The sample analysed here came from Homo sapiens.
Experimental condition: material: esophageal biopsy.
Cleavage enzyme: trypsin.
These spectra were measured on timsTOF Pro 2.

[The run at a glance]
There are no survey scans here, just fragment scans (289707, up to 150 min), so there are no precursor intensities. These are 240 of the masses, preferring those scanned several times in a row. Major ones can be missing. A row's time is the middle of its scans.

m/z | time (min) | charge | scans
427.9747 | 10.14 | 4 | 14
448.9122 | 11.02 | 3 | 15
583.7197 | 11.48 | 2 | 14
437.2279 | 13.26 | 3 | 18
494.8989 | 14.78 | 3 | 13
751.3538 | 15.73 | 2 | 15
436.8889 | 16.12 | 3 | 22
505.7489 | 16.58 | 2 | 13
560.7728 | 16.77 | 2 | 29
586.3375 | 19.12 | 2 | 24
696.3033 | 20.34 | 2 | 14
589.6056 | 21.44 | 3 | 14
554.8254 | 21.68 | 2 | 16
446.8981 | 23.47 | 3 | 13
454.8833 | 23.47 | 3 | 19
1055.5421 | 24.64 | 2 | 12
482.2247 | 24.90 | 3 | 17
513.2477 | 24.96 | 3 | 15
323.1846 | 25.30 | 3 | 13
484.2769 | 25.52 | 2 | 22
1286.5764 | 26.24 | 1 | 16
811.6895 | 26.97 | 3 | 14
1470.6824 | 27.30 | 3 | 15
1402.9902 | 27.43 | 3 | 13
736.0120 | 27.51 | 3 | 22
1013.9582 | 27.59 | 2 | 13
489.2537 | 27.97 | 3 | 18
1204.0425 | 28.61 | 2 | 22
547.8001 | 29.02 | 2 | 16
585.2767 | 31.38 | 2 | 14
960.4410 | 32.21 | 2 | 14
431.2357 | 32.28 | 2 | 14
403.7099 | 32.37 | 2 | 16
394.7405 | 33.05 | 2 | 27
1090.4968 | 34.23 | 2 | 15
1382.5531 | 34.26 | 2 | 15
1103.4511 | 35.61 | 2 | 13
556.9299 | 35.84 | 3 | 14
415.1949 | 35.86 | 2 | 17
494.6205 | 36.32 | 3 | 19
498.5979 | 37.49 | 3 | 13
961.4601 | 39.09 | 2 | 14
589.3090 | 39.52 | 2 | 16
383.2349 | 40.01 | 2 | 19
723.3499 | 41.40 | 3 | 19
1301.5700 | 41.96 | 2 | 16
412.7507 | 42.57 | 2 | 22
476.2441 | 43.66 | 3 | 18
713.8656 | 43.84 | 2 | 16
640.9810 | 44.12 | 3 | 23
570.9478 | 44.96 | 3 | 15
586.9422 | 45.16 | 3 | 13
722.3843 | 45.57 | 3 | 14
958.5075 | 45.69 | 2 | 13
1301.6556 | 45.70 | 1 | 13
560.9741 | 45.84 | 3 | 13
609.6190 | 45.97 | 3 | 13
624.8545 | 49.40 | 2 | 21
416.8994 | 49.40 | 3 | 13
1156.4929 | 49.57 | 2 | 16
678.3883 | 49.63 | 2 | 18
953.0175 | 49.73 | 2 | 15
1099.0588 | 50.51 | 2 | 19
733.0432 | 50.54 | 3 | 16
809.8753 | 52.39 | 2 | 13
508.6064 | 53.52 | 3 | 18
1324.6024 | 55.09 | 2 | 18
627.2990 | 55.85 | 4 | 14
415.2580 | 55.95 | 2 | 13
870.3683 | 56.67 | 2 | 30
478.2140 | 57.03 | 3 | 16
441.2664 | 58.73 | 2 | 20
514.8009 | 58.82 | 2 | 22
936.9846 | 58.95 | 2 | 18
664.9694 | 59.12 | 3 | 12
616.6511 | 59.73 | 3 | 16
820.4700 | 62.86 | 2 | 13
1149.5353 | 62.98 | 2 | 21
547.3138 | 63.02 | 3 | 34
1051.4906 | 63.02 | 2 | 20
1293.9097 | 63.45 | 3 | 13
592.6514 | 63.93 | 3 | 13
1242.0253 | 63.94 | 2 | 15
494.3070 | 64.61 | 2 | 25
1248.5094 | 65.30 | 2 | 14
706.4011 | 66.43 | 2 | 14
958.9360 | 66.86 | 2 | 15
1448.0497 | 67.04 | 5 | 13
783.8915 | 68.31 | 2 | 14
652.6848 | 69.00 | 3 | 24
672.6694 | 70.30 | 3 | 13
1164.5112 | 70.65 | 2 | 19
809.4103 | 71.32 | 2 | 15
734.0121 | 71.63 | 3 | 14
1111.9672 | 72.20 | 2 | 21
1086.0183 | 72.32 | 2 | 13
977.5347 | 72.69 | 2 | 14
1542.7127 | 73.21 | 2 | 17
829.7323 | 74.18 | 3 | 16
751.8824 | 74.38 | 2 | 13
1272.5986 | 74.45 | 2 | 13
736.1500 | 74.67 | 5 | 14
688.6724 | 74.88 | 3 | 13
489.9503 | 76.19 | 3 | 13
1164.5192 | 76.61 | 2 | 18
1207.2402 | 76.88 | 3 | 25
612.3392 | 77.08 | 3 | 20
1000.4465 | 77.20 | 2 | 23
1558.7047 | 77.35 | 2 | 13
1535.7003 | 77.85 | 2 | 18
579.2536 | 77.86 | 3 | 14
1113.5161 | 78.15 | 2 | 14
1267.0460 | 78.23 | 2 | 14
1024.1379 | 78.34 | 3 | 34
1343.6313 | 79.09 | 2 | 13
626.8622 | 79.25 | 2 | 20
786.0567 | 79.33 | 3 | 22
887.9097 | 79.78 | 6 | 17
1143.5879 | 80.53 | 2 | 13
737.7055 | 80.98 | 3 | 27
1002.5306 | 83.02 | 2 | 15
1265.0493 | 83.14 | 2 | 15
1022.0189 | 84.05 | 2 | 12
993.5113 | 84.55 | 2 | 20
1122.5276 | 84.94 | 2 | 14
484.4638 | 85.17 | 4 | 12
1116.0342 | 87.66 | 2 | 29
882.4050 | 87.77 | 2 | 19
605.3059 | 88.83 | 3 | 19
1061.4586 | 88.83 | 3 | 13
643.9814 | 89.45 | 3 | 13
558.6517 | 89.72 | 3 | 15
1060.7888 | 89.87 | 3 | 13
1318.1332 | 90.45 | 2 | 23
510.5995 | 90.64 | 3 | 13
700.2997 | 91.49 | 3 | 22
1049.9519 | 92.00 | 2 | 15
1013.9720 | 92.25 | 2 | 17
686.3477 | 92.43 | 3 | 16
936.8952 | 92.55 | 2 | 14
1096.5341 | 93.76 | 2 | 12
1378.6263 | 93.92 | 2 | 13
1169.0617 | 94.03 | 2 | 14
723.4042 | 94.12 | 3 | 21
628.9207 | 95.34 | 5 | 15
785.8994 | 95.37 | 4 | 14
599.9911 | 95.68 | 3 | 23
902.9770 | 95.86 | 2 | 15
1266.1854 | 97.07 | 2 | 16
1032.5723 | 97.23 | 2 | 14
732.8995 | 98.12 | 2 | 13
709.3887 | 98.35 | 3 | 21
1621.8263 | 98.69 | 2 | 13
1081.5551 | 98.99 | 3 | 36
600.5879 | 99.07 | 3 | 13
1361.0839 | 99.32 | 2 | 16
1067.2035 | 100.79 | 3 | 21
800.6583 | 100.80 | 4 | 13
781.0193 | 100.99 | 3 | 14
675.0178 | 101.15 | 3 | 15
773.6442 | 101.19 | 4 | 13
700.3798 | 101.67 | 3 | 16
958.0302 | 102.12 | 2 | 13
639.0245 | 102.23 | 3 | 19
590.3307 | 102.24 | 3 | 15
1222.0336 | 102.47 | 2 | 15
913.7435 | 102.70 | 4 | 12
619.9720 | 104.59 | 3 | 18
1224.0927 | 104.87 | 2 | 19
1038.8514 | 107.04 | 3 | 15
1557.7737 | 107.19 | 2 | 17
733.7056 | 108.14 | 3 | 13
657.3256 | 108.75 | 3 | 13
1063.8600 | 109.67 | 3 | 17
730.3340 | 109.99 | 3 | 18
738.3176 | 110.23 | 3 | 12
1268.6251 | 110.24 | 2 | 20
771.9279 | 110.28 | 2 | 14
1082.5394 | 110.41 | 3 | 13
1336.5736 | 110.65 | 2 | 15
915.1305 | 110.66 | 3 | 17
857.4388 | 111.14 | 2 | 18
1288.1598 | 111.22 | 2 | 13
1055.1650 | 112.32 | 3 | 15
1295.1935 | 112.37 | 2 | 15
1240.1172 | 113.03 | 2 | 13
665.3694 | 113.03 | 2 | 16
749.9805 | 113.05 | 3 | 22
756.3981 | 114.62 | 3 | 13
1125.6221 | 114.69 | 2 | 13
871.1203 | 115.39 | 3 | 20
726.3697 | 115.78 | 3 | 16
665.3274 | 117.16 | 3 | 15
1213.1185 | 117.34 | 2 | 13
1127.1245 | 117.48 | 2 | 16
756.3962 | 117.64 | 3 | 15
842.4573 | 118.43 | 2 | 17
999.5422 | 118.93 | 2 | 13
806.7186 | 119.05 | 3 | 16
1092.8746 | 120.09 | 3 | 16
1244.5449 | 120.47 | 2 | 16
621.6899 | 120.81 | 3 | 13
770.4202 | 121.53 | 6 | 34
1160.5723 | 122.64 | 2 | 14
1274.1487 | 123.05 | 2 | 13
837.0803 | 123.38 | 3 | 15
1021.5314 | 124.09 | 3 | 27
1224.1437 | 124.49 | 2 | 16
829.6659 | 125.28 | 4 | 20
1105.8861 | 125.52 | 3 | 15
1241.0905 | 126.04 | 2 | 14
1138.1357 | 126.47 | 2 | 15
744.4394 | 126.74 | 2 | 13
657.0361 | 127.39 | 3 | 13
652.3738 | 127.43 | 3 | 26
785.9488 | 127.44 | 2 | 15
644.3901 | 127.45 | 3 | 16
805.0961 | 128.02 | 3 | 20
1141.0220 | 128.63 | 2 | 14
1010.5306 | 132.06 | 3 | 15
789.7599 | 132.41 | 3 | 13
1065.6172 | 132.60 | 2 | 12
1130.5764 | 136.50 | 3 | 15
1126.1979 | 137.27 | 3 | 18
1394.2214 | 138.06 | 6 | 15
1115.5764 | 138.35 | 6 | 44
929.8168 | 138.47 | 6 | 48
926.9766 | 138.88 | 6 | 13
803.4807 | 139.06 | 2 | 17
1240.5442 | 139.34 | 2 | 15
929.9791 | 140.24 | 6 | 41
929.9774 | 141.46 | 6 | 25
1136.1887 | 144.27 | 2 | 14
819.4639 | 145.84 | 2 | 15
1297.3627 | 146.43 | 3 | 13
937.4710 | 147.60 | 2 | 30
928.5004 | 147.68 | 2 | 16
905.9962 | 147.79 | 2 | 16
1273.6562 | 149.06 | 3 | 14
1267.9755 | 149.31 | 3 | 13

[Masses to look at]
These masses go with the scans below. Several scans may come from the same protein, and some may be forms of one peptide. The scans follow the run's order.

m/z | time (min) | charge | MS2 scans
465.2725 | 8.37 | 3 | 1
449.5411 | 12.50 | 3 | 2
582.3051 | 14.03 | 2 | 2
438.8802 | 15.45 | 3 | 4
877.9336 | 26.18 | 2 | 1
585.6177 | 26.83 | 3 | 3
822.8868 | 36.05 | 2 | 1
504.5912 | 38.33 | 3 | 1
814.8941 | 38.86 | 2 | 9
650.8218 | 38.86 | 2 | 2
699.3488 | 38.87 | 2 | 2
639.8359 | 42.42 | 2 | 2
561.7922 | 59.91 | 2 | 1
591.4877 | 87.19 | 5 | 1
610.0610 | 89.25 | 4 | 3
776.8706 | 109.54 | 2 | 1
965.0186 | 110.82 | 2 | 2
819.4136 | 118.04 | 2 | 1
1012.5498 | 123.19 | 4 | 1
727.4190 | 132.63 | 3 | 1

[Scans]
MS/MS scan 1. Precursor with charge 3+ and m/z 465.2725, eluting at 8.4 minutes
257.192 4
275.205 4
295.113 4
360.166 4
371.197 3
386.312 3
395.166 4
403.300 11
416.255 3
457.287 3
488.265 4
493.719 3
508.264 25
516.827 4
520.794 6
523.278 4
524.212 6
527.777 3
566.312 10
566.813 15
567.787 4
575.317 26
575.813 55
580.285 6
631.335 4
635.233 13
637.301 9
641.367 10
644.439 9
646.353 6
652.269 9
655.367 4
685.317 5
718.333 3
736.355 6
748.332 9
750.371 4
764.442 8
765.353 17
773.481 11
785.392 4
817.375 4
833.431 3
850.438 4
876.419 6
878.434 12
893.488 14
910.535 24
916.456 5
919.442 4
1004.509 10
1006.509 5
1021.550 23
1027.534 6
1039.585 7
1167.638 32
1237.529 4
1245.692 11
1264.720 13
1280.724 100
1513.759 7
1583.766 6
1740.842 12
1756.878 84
Candidate peptides:
1. ILQEHEQIKKK | 99%
From: Eukaryotic translation initiation factor 3 subunit A (EIF3A, Q14152)
Ions assigned: 275.21 is y2; 403.30 is y3; 644.44 is y5; 773.48 is y6; 910.54 is y7; 1039.59 is y8; 1167.64 is y9; 1280.72 is y10; 750.37 is b6; 878.43 is b7; 575.32 is y9-H2O²⁺; 575.81 is y9-NH3²⁺; 850.44 is a7; 395.17 is int. QEH

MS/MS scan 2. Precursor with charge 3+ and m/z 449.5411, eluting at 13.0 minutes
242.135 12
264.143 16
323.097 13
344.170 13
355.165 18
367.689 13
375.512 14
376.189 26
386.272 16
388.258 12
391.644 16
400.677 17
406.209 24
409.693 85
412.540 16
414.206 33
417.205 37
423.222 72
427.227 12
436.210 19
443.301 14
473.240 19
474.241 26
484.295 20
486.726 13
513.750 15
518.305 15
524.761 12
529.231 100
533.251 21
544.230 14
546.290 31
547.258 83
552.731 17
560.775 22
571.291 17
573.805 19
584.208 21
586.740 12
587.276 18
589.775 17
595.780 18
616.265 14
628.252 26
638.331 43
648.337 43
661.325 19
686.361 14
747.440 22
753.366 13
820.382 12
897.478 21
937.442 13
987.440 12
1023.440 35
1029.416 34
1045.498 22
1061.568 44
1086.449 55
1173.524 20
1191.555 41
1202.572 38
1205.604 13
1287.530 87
Candidate peptides: no peptide assigned

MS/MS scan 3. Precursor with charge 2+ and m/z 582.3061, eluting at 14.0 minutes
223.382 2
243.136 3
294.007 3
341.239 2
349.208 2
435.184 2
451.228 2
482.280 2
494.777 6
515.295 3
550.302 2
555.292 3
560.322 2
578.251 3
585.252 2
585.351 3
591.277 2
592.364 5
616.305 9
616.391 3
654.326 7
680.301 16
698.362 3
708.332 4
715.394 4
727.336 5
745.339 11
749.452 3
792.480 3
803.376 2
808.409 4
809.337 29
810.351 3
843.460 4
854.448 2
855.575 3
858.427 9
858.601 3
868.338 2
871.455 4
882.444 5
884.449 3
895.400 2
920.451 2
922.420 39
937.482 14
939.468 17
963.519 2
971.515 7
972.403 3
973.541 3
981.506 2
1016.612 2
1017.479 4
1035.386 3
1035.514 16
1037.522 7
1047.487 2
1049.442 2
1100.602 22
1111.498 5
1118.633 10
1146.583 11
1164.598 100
Candidate peptides:
1. KLIETQM(+15.99)ER | 99%
From: CCR4-NOT transcription complex subunit 3 (CNOT3, O75175)
Ions assigned: 680.30 is y5; 809.34 is y6; 922.42 is y7; 1035.51 is y8; 585.35 is b5; 745.34 is y6-CH4SO; 858.43 is y7-CH4SO; 1017.48 is y8-H2O; 550.30 is p-CH4SO²⁺

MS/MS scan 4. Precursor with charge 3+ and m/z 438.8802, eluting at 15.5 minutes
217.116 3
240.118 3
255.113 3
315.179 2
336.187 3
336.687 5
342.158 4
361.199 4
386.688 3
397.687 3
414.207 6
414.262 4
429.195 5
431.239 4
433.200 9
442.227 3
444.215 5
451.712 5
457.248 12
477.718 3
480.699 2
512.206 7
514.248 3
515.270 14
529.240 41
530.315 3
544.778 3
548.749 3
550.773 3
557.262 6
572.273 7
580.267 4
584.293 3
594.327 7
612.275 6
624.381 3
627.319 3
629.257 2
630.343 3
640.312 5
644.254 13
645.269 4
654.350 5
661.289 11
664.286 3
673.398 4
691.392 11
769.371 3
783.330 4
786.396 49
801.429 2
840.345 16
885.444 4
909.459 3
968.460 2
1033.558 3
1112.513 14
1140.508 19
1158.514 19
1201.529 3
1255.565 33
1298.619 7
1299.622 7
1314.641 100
Candidate peptides:
1. RGAEDDRGPWR | 99%
From: Eukaryotic translation initiation factor 3 subunit A (EIF3A, Q14152)
Ions assigned: 361.20 is y2; 515.27 is y4; 336.19 is y5²⁺; 786.40 is y6; 1158.51 is y10; 414.21 is b4; 529.24 is b5; 644.25 is b6; 429.20 is b8²⁺; 477.72 is b9²⁺; 1140.51 is b10; 654.35 is y5-NH3; 769.37 is y6-NH3; 512.21 is b5-NH3; 783.33 is b7-NH3; 840.35 is b8-NH3; 1112.51 is a10; 433.20 is p-NH3³⁺

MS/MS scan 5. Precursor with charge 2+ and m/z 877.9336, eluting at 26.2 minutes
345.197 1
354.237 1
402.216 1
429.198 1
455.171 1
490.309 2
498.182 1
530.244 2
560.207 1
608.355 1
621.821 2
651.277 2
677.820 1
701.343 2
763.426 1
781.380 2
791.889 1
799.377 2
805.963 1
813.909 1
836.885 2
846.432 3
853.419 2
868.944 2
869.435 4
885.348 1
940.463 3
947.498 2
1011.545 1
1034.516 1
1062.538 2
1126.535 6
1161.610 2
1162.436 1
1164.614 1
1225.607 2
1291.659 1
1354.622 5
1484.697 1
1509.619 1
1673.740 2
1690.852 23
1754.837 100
Candidate peptides:
1. ATVEEVDAAM(+15.99)NARPHK | 85%
From: Heterogeneous nuclear ribonucleoprotein A1 (HNRNPA1, P09651) (or a close relative)
Ions assigned: 608.36 is y5; 869.44 is y7; 940.46 is y8; 1126.54 is y10; 1225.61 is y11; 1354.62 is y12; 677.82 is y12²⁺; 791.89 is y14²⁺; 530.24 is b5; 1062.54 is y10-CH4SO; 1161.61 is y11-CH4SO; 1754.84 is p

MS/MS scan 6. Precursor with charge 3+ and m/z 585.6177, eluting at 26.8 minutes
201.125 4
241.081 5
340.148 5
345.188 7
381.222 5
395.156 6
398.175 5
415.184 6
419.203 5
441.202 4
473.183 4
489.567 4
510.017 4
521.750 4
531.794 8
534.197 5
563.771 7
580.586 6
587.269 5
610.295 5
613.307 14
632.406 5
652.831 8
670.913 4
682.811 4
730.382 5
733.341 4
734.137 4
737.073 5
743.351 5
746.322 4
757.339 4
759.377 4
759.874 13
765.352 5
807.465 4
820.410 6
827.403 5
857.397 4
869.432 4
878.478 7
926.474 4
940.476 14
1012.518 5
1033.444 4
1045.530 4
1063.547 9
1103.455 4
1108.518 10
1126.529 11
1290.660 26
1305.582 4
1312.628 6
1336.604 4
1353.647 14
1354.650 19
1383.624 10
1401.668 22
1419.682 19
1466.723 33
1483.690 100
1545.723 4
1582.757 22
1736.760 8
The same neutral mass as scan 5, in a different charge state. The peaks in common include scan 5's y7, y8, y10 and y12.
Candidate peptides:
1. ATVEEVDAAM(+15.99)NARPHK | 98%
From: Heterogeneous nuclear ribonucleoprotein A1 (HNRNPA1, P09651) (or a close relative)
Ions assigned: 381.22 is y3; 869.43 is y7; 940.48 is y8; 1126.53 is y10; 563.77 is y10²⁺; 613.31 is y11²⁺; 1354.65 is y12; 1483.69 is y13; 1582.76 is y14; 1033.44 is b10; 1108.52 is y10-H2O; 1419.68 is y13-CH4SO; 733.34 is y13-H2O²⁺; 473.18 is int. EEVD

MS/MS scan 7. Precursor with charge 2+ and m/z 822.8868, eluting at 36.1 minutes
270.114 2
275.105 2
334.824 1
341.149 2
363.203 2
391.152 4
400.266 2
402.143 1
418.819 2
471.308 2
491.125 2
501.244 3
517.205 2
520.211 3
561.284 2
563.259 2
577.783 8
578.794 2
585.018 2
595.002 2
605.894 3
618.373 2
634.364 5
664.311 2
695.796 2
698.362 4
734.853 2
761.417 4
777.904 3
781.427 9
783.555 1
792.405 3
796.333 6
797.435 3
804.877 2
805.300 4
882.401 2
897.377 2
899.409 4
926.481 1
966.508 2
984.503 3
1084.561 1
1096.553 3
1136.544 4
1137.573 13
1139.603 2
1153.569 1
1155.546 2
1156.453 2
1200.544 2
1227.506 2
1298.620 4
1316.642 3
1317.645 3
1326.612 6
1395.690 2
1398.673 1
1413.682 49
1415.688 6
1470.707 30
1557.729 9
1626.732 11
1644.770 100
Candidate peptides: no peptide assigned

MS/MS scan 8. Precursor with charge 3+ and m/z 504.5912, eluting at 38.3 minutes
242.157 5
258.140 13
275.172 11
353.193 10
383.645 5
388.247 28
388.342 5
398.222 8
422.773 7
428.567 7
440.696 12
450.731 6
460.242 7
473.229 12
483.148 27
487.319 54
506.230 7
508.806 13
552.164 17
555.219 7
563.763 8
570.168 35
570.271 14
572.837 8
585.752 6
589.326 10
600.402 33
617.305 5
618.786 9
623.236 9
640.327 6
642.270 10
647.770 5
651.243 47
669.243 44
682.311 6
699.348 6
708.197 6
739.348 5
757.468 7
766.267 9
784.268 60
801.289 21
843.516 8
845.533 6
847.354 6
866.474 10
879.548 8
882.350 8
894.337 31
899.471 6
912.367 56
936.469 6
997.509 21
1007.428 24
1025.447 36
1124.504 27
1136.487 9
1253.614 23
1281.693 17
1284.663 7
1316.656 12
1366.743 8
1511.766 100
Candidate peptides:
1. DDHDSVDKIVIQK | 99%
From: Heterogeneous nuclear ribonucleoprotein A1 (HNRNPA1, P09651) (or a close relative)
Ions assigned: 275.17 is y2; 388.25 is y3; 487.32 is y4; 600.40 is y5; 843.52 is y7; 572.84 is y10²⁺; 1281.69 is y11; 483.15 is b4; 570.17 is b5; 669.24 is b6; 784.27 is b7; 912.37 is b8; 1025.45 is b9; 1124.50 is b10; 258.14 is y2-NH3; 552.16 is b5-H2O; 651.24 is b6-H2O; 766.27 is b7-H2O; 894.34 is b8-H2O; 1007.43 is b9-H2O; 1511.77 is p

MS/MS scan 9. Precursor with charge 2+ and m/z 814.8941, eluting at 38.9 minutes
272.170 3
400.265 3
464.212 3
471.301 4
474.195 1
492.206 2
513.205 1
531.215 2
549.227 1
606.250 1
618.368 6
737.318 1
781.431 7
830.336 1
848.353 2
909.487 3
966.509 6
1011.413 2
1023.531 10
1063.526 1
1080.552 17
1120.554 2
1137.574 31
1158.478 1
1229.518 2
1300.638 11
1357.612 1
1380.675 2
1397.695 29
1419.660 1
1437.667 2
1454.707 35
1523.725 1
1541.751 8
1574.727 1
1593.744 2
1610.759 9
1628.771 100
Candidate peptides:
1. SSGPYGGGGQYFAKPR | 99%
From: Heterogeneous nuclear ribonucleoprotein A1 (HNRNPA1, P09651)
Ions assigned: 272.17 is y2; 400.27 is y3; 471.30 is y4; 618.37 is y5; 781.43 is y6; 909.49 is y7; 966.51 is y8; 1023.53 is y9; 1080.55 is y10; 1137.57 is y11; 1300.64 is y12; 1397.70 is y13; 1454.71 is y14; 1541.75 is y15; 492.21 is b5; 549.23 is b6; 606.25 is b7; 848.35 is b10; 1011.41 is b11; 1158.48 is b12; 1229.52 is b13; 1357.61 is b14; 1063.53 is y10-NH3; 1120.55 is y11-NH3; 1523.73 is y15-H2O; 474.20 is b5-H2O; 531.22 is b6-H2O; 830.34 is b10-H2O; 464.21 is a5; 1628.77 is p

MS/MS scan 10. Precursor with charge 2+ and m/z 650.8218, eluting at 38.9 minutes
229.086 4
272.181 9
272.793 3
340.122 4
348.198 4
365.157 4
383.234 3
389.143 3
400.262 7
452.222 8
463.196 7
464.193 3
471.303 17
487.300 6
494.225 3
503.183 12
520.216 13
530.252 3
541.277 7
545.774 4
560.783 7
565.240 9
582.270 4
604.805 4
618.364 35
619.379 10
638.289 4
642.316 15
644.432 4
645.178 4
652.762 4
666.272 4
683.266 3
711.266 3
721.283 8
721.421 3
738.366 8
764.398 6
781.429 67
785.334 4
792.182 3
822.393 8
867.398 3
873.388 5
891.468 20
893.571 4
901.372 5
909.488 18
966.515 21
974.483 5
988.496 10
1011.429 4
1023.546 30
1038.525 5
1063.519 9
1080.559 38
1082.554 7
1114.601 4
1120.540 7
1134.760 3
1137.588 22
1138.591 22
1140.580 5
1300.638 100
Relative to scan 9, the neutral mass is about 328.14 Da lighter. The peaks in common include scan 9's y4, y5, y6, y7, y8, y9, y10 and y11. Moved by the same mass: scan 9's b10 to 520.22 (b6 here), b11 to 683.27 (b7 here), b13 to 901.37 (b9 here).
Candidate peptides:
1. YGGGGQYFAKPR | 99%
From: Heterogeneous nuclear ribonucleoprotein A1 (HNRNPA1, P09651)
Ions assigned: 400.26 is y3; 471.30 is y4; 618.36 is y5; 781.43 is y6; 909.49 is y7; 966.52 is y8; 1023.55 is y9; 1080.56 is y10; 1137.59 is y11; 520.22 is b6; 683.27 is b7; 901.37 is b9; 383.23 is y3-NH3; 764.40 is y6-NH3; 1063.52 is y10-NH3; 1120.54 is y11-NH3; 560.78 is y11-NH3²⁺; 503.18 is b6-NH3; 873.39 is a9; 642.32 is p-NH3²⁺; 1300.64 is p; 1138.59 is y11+i

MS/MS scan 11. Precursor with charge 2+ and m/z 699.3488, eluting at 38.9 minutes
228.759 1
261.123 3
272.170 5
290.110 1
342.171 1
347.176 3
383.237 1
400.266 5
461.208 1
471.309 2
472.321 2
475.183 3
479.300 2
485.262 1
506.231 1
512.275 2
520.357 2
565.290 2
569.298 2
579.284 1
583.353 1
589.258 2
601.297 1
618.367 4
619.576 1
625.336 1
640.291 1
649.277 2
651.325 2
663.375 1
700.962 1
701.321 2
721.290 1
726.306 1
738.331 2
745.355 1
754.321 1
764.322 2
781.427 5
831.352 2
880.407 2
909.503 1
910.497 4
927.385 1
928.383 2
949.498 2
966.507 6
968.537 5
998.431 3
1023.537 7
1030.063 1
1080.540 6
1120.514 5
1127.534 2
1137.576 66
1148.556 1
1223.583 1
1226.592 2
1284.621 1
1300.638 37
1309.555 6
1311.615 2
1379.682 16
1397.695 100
Against scan 10, this peptide measures about 97.05 Da heavier. The peaks in common include scan 10's y4, y5, y6, y7, y8, y9, y10 and y11. Moved by the same mass: scan 10's b9 to 998.43 (b10 here).
Candidate peptides:
1. PYGGGGQYFAKPR | 99%
From: Heterogeneous nuclear ribonucleoprotein A1 (HNRNPA1, P09651)
Ions assigned: 272.17 is y2; 400.27 is y3; 471.31 is y4; 618.37 is y5; 781.43 is y6; 909.50 is y7; 966.51 is y8; 1023.54 is y9; 512.28 is y9²⁺; 1080.54 is y10; 1137.58 is y11; 569.30 is y11²⁺; 1300.64 is y12; 261.12 is b2; 927.39 is b9; 998.43 is b10; 1223.58 is b12; 383.24 is y3-NH3; 949.50 is y8-NH3; 1397.70 is p

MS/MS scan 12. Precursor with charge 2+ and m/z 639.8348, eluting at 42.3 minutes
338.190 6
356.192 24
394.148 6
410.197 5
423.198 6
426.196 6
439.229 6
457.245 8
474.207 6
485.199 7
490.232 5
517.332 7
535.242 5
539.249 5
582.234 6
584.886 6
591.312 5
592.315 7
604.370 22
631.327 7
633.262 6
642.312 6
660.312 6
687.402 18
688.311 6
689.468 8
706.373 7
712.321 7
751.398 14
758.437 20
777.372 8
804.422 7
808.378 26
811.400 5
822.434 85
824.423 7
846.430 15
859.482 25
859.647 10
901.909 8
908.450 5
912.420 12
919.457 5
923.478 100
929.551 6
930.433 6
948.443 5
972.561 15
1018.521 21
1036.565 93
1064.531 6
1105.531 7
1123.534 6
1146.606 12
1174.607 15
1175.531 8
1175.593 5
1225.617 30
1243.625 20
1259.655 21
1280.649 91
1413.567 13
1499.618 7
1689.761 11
Candidate peptides:
1. NQLTAM(+15.99)SSVLAK | 99%
From: Eukaryotic translation initiation factor 3 subunit A (EIF3A, Q14152)
Ions assigned: 517.33 is y5; 604.37 is y6; 751.40 is y7; 822.43 is y8; 923.48 is y9; 1036.57 is y10; 356.19 is b3; 457.25 is b4; 948.44 is b9; 687.40 is y7-CH4SO; 758.44 is y8-CH4SO; 804.42 is y8-H2O; 859.48 is y9-CH4SO; 972.56 is y10-CH4SO; 1146.61 is y11-H2O; 439.23 is b4-H2O; 930.43 is b9-H2O; 631.33 is p-NH3²⁺

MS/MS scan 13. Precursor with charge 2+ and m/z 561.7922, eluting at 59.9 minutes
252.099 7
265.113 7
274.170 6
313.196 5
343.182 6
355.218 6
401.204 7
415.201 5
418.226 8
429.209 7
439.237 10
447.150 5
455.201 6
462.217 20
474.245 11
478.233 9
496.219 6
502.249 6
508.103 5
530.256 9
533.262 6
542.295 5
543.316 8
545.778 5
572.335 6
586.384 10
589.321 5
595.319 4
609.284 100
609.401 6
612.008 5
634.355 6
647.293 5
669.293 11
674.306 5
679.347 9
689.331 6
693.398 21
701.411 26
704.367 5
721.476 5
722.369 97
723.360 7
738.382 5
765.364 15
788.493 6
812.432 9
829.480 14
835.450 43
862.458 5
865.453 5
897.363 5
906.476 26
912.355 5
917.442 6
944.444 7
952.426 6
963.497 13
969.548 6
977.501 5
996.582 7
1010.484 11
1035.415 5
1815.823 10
Candidate peptides:
1. ESALLFDAEK | 90%
From: Endoplasmic reticulum aminopeptidase 1 (ERAP1, Q9NZ08)
Ions assigned: 462.22 is y4; 609.28 is y5; 722.37 is y6; 835.45 is y7; 418.23 is y7²⁺; 906.48 is y8; 401.20 is b4; 704.37 is y6-H2O

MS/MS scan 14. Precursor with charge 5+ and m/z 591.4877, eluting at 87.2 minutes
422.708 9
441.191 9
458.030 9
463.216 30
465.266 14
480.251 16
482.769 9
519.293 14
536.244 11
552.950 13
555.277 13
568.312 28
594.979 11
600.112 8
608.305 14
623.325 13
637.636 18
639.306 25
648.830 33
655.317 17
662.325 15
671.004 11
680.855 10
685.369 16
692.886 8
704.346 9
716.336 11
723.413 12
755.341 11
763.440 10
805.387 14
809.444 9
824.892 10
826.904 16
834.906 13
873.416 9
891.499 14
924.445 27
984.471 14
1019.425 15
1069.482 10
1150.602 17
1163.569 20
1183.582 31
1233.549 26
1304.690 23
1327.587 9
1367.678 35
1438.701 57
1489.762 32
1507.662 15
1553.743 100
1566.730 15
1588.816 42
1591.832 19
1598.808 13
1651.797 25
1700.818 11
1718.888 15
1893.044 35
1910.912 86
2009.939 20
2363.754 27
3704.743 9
Candidate peptides:
1. GFGFVTYATVEEVDAAM(+15.99)NARPHKVDGR | 90%
From: Heterogeneous nuclear ribonucleoprotein A1 (HNRNPA1, P09651) (or a close relative)
Ions assigned: 482.77 is y8²⁺; 648.83 is y11²⁺; 1367.68 is y12; 1438.70 is y13; 480.25 is y13³⁺; 1553.74 is y14; 826.90 is y15²⁺; 1910.91 is y17; 637.64 is y17³⁺; 2009.94 is y18; 704.35 is y19³⁺; 1588.82 is y15-CH4SO

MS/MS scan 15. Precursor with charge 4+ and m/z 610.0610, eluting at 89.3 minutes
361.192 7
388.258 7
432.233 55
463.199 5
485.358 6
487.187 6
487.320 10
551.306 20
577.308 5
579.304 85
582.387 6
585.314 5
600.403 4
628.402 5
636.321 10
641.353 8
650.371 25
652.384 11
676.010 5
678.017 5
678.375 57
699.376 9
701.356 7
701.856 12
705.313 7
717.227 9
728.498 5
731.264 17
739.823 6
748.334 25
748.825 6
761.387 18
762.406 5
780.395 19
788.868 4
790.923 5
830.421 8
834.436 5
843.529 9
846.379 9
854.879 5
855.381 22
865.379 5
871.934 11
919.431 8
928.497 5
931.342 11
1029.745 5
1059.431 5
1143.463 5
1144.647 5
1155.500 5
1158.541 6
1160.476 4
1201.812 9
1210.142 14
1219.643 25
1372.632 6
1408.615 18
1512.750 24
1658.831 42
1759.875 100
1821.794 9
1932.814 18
Against scan 8, the neutral mass is about 925.46 Da heavier. Recurring here: that scan's y4, y5 and y7. Moved by the same mass: scan 8's b4 to 1408.62 (b12 here).
Candidate peptides:
1. RGFAFVTFDDHDSVDKIVIQK | 99%
From: Heterogeneous nuclear ribonucleoprotein A1 (HNRNPA1, P09651) (or a close relative)
Ions assigned: 388.26 is y3; 487.32 is y4; 600.40 is y5; 728.50 is y6; 843.53 is y7; 1144.65 is y10; 641.35 is y11²⁺; 1658.83 is y14; 1759.88 is y15; 361.19 is b3; 432.23 is b4; 579.30 is b5; 678.38 is b6; 1408.62 is b12; 748.33 is b13²⁺; 855.38 is b15²⁺; 919.43 is b16²⁺; 871.93 is y15-NH3²⁺; 762.41 is b7-NH3; 739.82 is b13-NH3²⁺; 788.87 is b14-H2O²⁺; 846.38 is b15-H2O²⁺; 551.31 is a5; 650.37 is a6

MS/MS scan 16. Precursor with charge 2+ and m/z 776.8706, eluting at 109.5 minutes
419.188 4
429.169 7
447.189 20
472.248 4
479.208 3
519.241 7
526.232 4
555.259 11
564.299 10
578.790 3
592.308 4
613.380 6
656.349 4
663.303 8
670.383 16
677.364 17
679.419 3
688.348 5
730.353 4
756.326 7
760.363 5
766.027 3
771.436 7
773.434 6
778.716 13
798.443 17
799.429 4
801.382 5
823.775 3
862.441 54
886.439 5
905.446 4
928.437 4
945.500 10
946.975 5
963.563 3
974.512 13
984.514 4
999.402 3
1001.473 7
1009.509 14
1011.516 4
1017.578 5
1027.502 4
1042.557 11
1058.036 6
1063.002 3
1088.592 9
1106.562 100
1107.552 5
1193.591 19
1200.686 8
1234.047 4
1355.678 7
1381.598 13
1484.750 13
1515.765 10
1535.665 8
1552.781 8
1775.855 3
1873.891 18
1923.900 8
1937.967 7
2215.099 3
Candidate peptides:
1. (-17.03)-QTFSPFGQIM(+15.99)EIR | 90%
From: Nucleolysin TIAR (TIAL1, Q01085) (or a close relative)
Ions assigned: 677.36 is y5; 862.44 is y7; 1009.51 is y8; 1106.56 is y9; 1193.59 is y10; 447.19 is b4; 798.44 is y7-CH4SO; 1042.56 is y9-CH4SO; 526.23 is b5-H2O; 419.19 is a4

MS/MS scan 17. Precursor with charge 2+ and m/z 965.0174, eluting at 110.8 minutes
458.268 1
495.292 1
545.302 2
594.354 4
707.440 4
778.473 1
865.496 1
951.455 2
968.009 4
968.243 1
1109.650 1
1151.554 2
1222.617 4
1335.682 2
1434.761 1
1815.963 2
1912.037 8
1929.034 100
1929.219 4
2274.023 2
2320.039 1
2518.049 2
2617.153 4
Candidate peptides:
1. LPNGLVIASLENYSPVSR | 90%
From: Cytochrome b-c1 complex subunit 2, mitochondrial (UQCRC2, P22695)
Ions assigned: 458.27 is y4; 545.30 is y5; 951.46 is y8; 1151.55 is y10; 1222.62 is y11; 1335.68 is y12; 1434.76 is y13; 1815.96 is y17; 495.29 is b5; 594.35 is b6; 707.44 is b7; 778.47 is b8; 865.50 is b9; 1929.03 is p

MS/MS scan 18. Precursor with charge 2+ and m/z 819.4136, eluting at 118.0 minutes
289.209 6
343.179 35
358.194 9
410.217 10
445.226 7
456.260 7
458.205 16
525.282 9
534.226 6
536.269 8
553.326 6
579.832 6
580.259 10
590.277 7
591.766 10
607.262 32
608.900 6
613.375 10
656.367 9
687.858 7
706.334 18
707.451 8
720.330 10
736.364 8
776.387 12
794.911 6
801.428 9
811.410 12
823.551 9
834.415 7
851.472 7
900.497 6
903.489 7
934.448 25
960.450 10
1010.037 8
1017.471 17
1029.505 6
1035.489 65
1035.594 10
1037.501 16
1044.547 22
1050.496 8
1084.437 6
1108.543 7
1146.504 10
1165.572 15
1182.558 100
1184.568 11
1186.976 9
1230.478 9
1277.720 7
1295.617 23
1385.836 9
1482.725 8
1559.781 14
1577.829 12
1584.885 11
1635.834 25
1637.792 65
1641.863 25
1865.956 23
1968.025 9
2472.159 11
Candidate peptides:
1. VGWIFTDLVSEDTR | 99%
From: Nuclear protein localization protein 4 homolog (NPLOC4, Q8TAT6)
Ions assigned: 607.26 is y5; 706.33 is y6; 410.22 is y7²⁺; 934.45 is y8; 1035.49 is y9; 1182.56 is y10; 343.18 is b3; 456.26 is b4; 1017.47 is y9-H2O

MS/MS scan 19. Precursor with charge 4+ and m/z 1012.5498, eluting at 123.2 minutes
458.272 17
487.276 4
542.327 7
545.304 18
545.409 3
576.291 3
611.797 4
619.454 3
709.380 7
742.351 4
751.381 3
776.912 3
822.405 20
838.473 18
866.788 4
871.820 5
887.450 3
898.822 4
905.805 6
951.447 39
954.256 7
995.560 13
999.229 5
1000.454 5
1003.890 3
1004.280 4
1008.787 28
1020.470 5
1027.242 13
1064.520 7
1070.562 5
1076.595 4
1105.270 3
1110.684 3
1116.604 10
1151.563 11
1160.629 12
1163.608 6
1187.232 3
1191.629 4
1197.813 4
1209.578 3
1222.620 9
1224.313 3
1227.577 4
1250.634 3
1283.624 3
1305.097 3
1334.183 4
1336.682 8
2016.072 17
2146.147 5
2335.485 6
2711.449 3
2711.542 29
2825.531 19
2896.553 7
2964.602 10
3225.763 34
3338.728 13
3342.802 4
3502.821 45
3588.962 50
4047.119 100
Against scan 17, the neutral mass is about 2118.15 Da heavier. The peaks in common include scan 17's y4, y5, y8, y10 and y11. Shifted by that mass: scan 17's b7 to 2825.53 (b28 here).
Candidate peptides:
1. VKATAAPAGAPPQPQDLEFTKLPNGLVIASLENYSPVSR | 90%
From: Cytochrome b-c1 complex subunit 2, mitochondrial (UQCRC2, P22695)
Ions assigned: 458.27 is y4; 545.30 is y5; 822.41 is y7; 951.45 is y8; 1064.52 is y9; 1151.56 is y10; 576.29 is y10²⁺; 1222.62 is y11; 611.80 is y11²⁺; 1070.56 is y29³⁺; 542.33 is b6; 838.47 is b10; 1160.63 is b13; 1116.60 is b22²⁺; 1250.63 is b25²⁺; 871.82 is b26³⁺; 2825.53 is b28; 2896.55 is b29; 3225.76 is b32; 3502.82 is b34; 709.38 is y13-NH3²⁺; 4047.12 is p

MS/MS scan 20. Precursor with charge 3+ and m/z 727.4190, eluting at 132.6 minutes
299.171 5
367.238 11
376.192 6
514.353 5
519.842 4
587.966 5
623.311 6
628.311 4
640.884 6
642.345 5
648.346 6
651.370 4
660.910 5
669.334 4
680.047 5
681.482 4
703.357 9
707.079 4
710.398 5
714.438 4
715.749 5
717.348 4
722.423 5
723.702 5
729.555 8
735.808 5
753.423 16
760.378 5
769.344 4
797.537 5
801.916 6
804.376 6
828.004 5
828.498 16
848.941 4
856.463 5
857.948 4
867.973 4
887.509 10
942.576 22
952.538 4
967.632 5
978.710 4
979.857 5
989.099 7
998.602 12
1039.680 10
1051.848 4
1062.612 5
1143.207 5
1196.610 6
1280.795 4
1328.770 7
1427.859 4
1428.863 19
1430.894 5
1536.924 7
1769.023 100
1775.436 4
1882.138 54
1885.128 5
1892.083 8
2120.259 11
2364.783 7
Candidate peptides:
1. ANLINNIFELAGLGKVPLKR | 90%
From: Leucyl-cystinyl aminopeptidase (LNPEP, Q9UIQ6)
Ions assigned: 797.54 is y7; 967.63 is y9; 519.84 is y10²⁺; 1280.80 is y12; 1427.86 is y13; 714.44 is y13²⁺; 828.00 is y15²⁺; 1769.02 is y16; 1882.14 is y17; 299.17 is b3; 753.42 is b7; 989.10 is y18-H2O²⁺; 623.31 is b6-NH3; 1196.61 is b11-NH3

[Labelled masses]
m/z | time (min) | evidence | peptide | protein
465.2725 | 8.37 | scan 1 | ILQEHEQIKKK | EIF3A
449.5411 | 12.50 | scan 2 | unknown | -
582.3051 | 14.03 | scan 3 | KLIETQM(+15.99)ER | CNOT3
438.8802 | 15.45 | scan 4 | RGAEDDRGPWR | EIF3A
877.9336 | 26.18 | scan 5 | ATVEEVDAAM(+15.99)NARPHK | HNRNPA1 (or a close relative)
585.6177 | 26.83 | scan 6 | ATVEEVDAAM(+15.99)NARPHK | HNRNPA1 (or a close relative)
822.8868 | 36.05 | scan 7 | unknown | -
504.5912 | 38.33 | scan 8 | DDHDSVDKIVIQK | HNRNPA1 (or a close relative)
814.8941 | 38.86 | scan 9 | SSGPYGGGGQYFAKPR | HNRNPA1
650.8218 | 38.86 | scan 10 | YGGGGQYFAKPR | HNRNPA1
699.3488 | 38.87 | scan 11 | PYGGGGQYFAKPR | HNRNPA1
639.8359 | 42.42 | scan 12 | NQLTAM(+15.99)SSVLAK | EIF3A
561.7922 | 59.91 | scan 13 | ESALLFDAEK | ERAP1
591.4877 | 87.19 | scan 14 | GFGFVTYATVEEVDAAM(+15.99)NARPHKVDGR | HNRNPA1 (or a close relative)
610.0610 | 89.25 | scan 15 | RGFAFVTFDDHDSVDKIVIQK | HNRNPA1 (or a close relative)
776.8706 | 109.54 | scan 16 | (-17.03)-QTFSPFGQIM(+15.99)EIR | TIAL1 (or a close relative)
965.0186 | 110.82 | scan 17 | LPNGLVIASLENYSPVSR | UQCRC2
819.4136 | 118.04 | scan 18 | VGWIFTDLVSEDTR | NPLOC4
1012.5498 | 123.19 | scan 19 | VKATAAPAGAPPQPQDLEFTKLPNGLVIASLENYSPVSR | UQCRC2
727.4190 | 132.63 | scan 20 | ANLINNIFELAGLGKVPLKR | LNPEP

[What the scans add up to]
- Scans 1, 4 and 12: 3 peptides of Eukaryotic translation initiation factor 3 subunit A (EIF3A, Q14152). These scans cover residues 521-532, 624-634 and 1131-1141 of its 1382 residues.
- Scans 5, 6, 8, 9, 10, 11, 14 and 15: 7 peptides of Heterogeneous nuclear ribonucleoprotein A1 (HNRNPA1, P09651). These scans cover residues 56-82, 146-166 and 337-352 of its 372 residues. 4 of the peptides could also come from a close relative.
- Scans 17 and 19: 2 peptides of Cytochrome b-c1 complex subunit 2, mitochondrial (UQCRC2, P22695). These scans cover residues 22-60 of its 453 residues.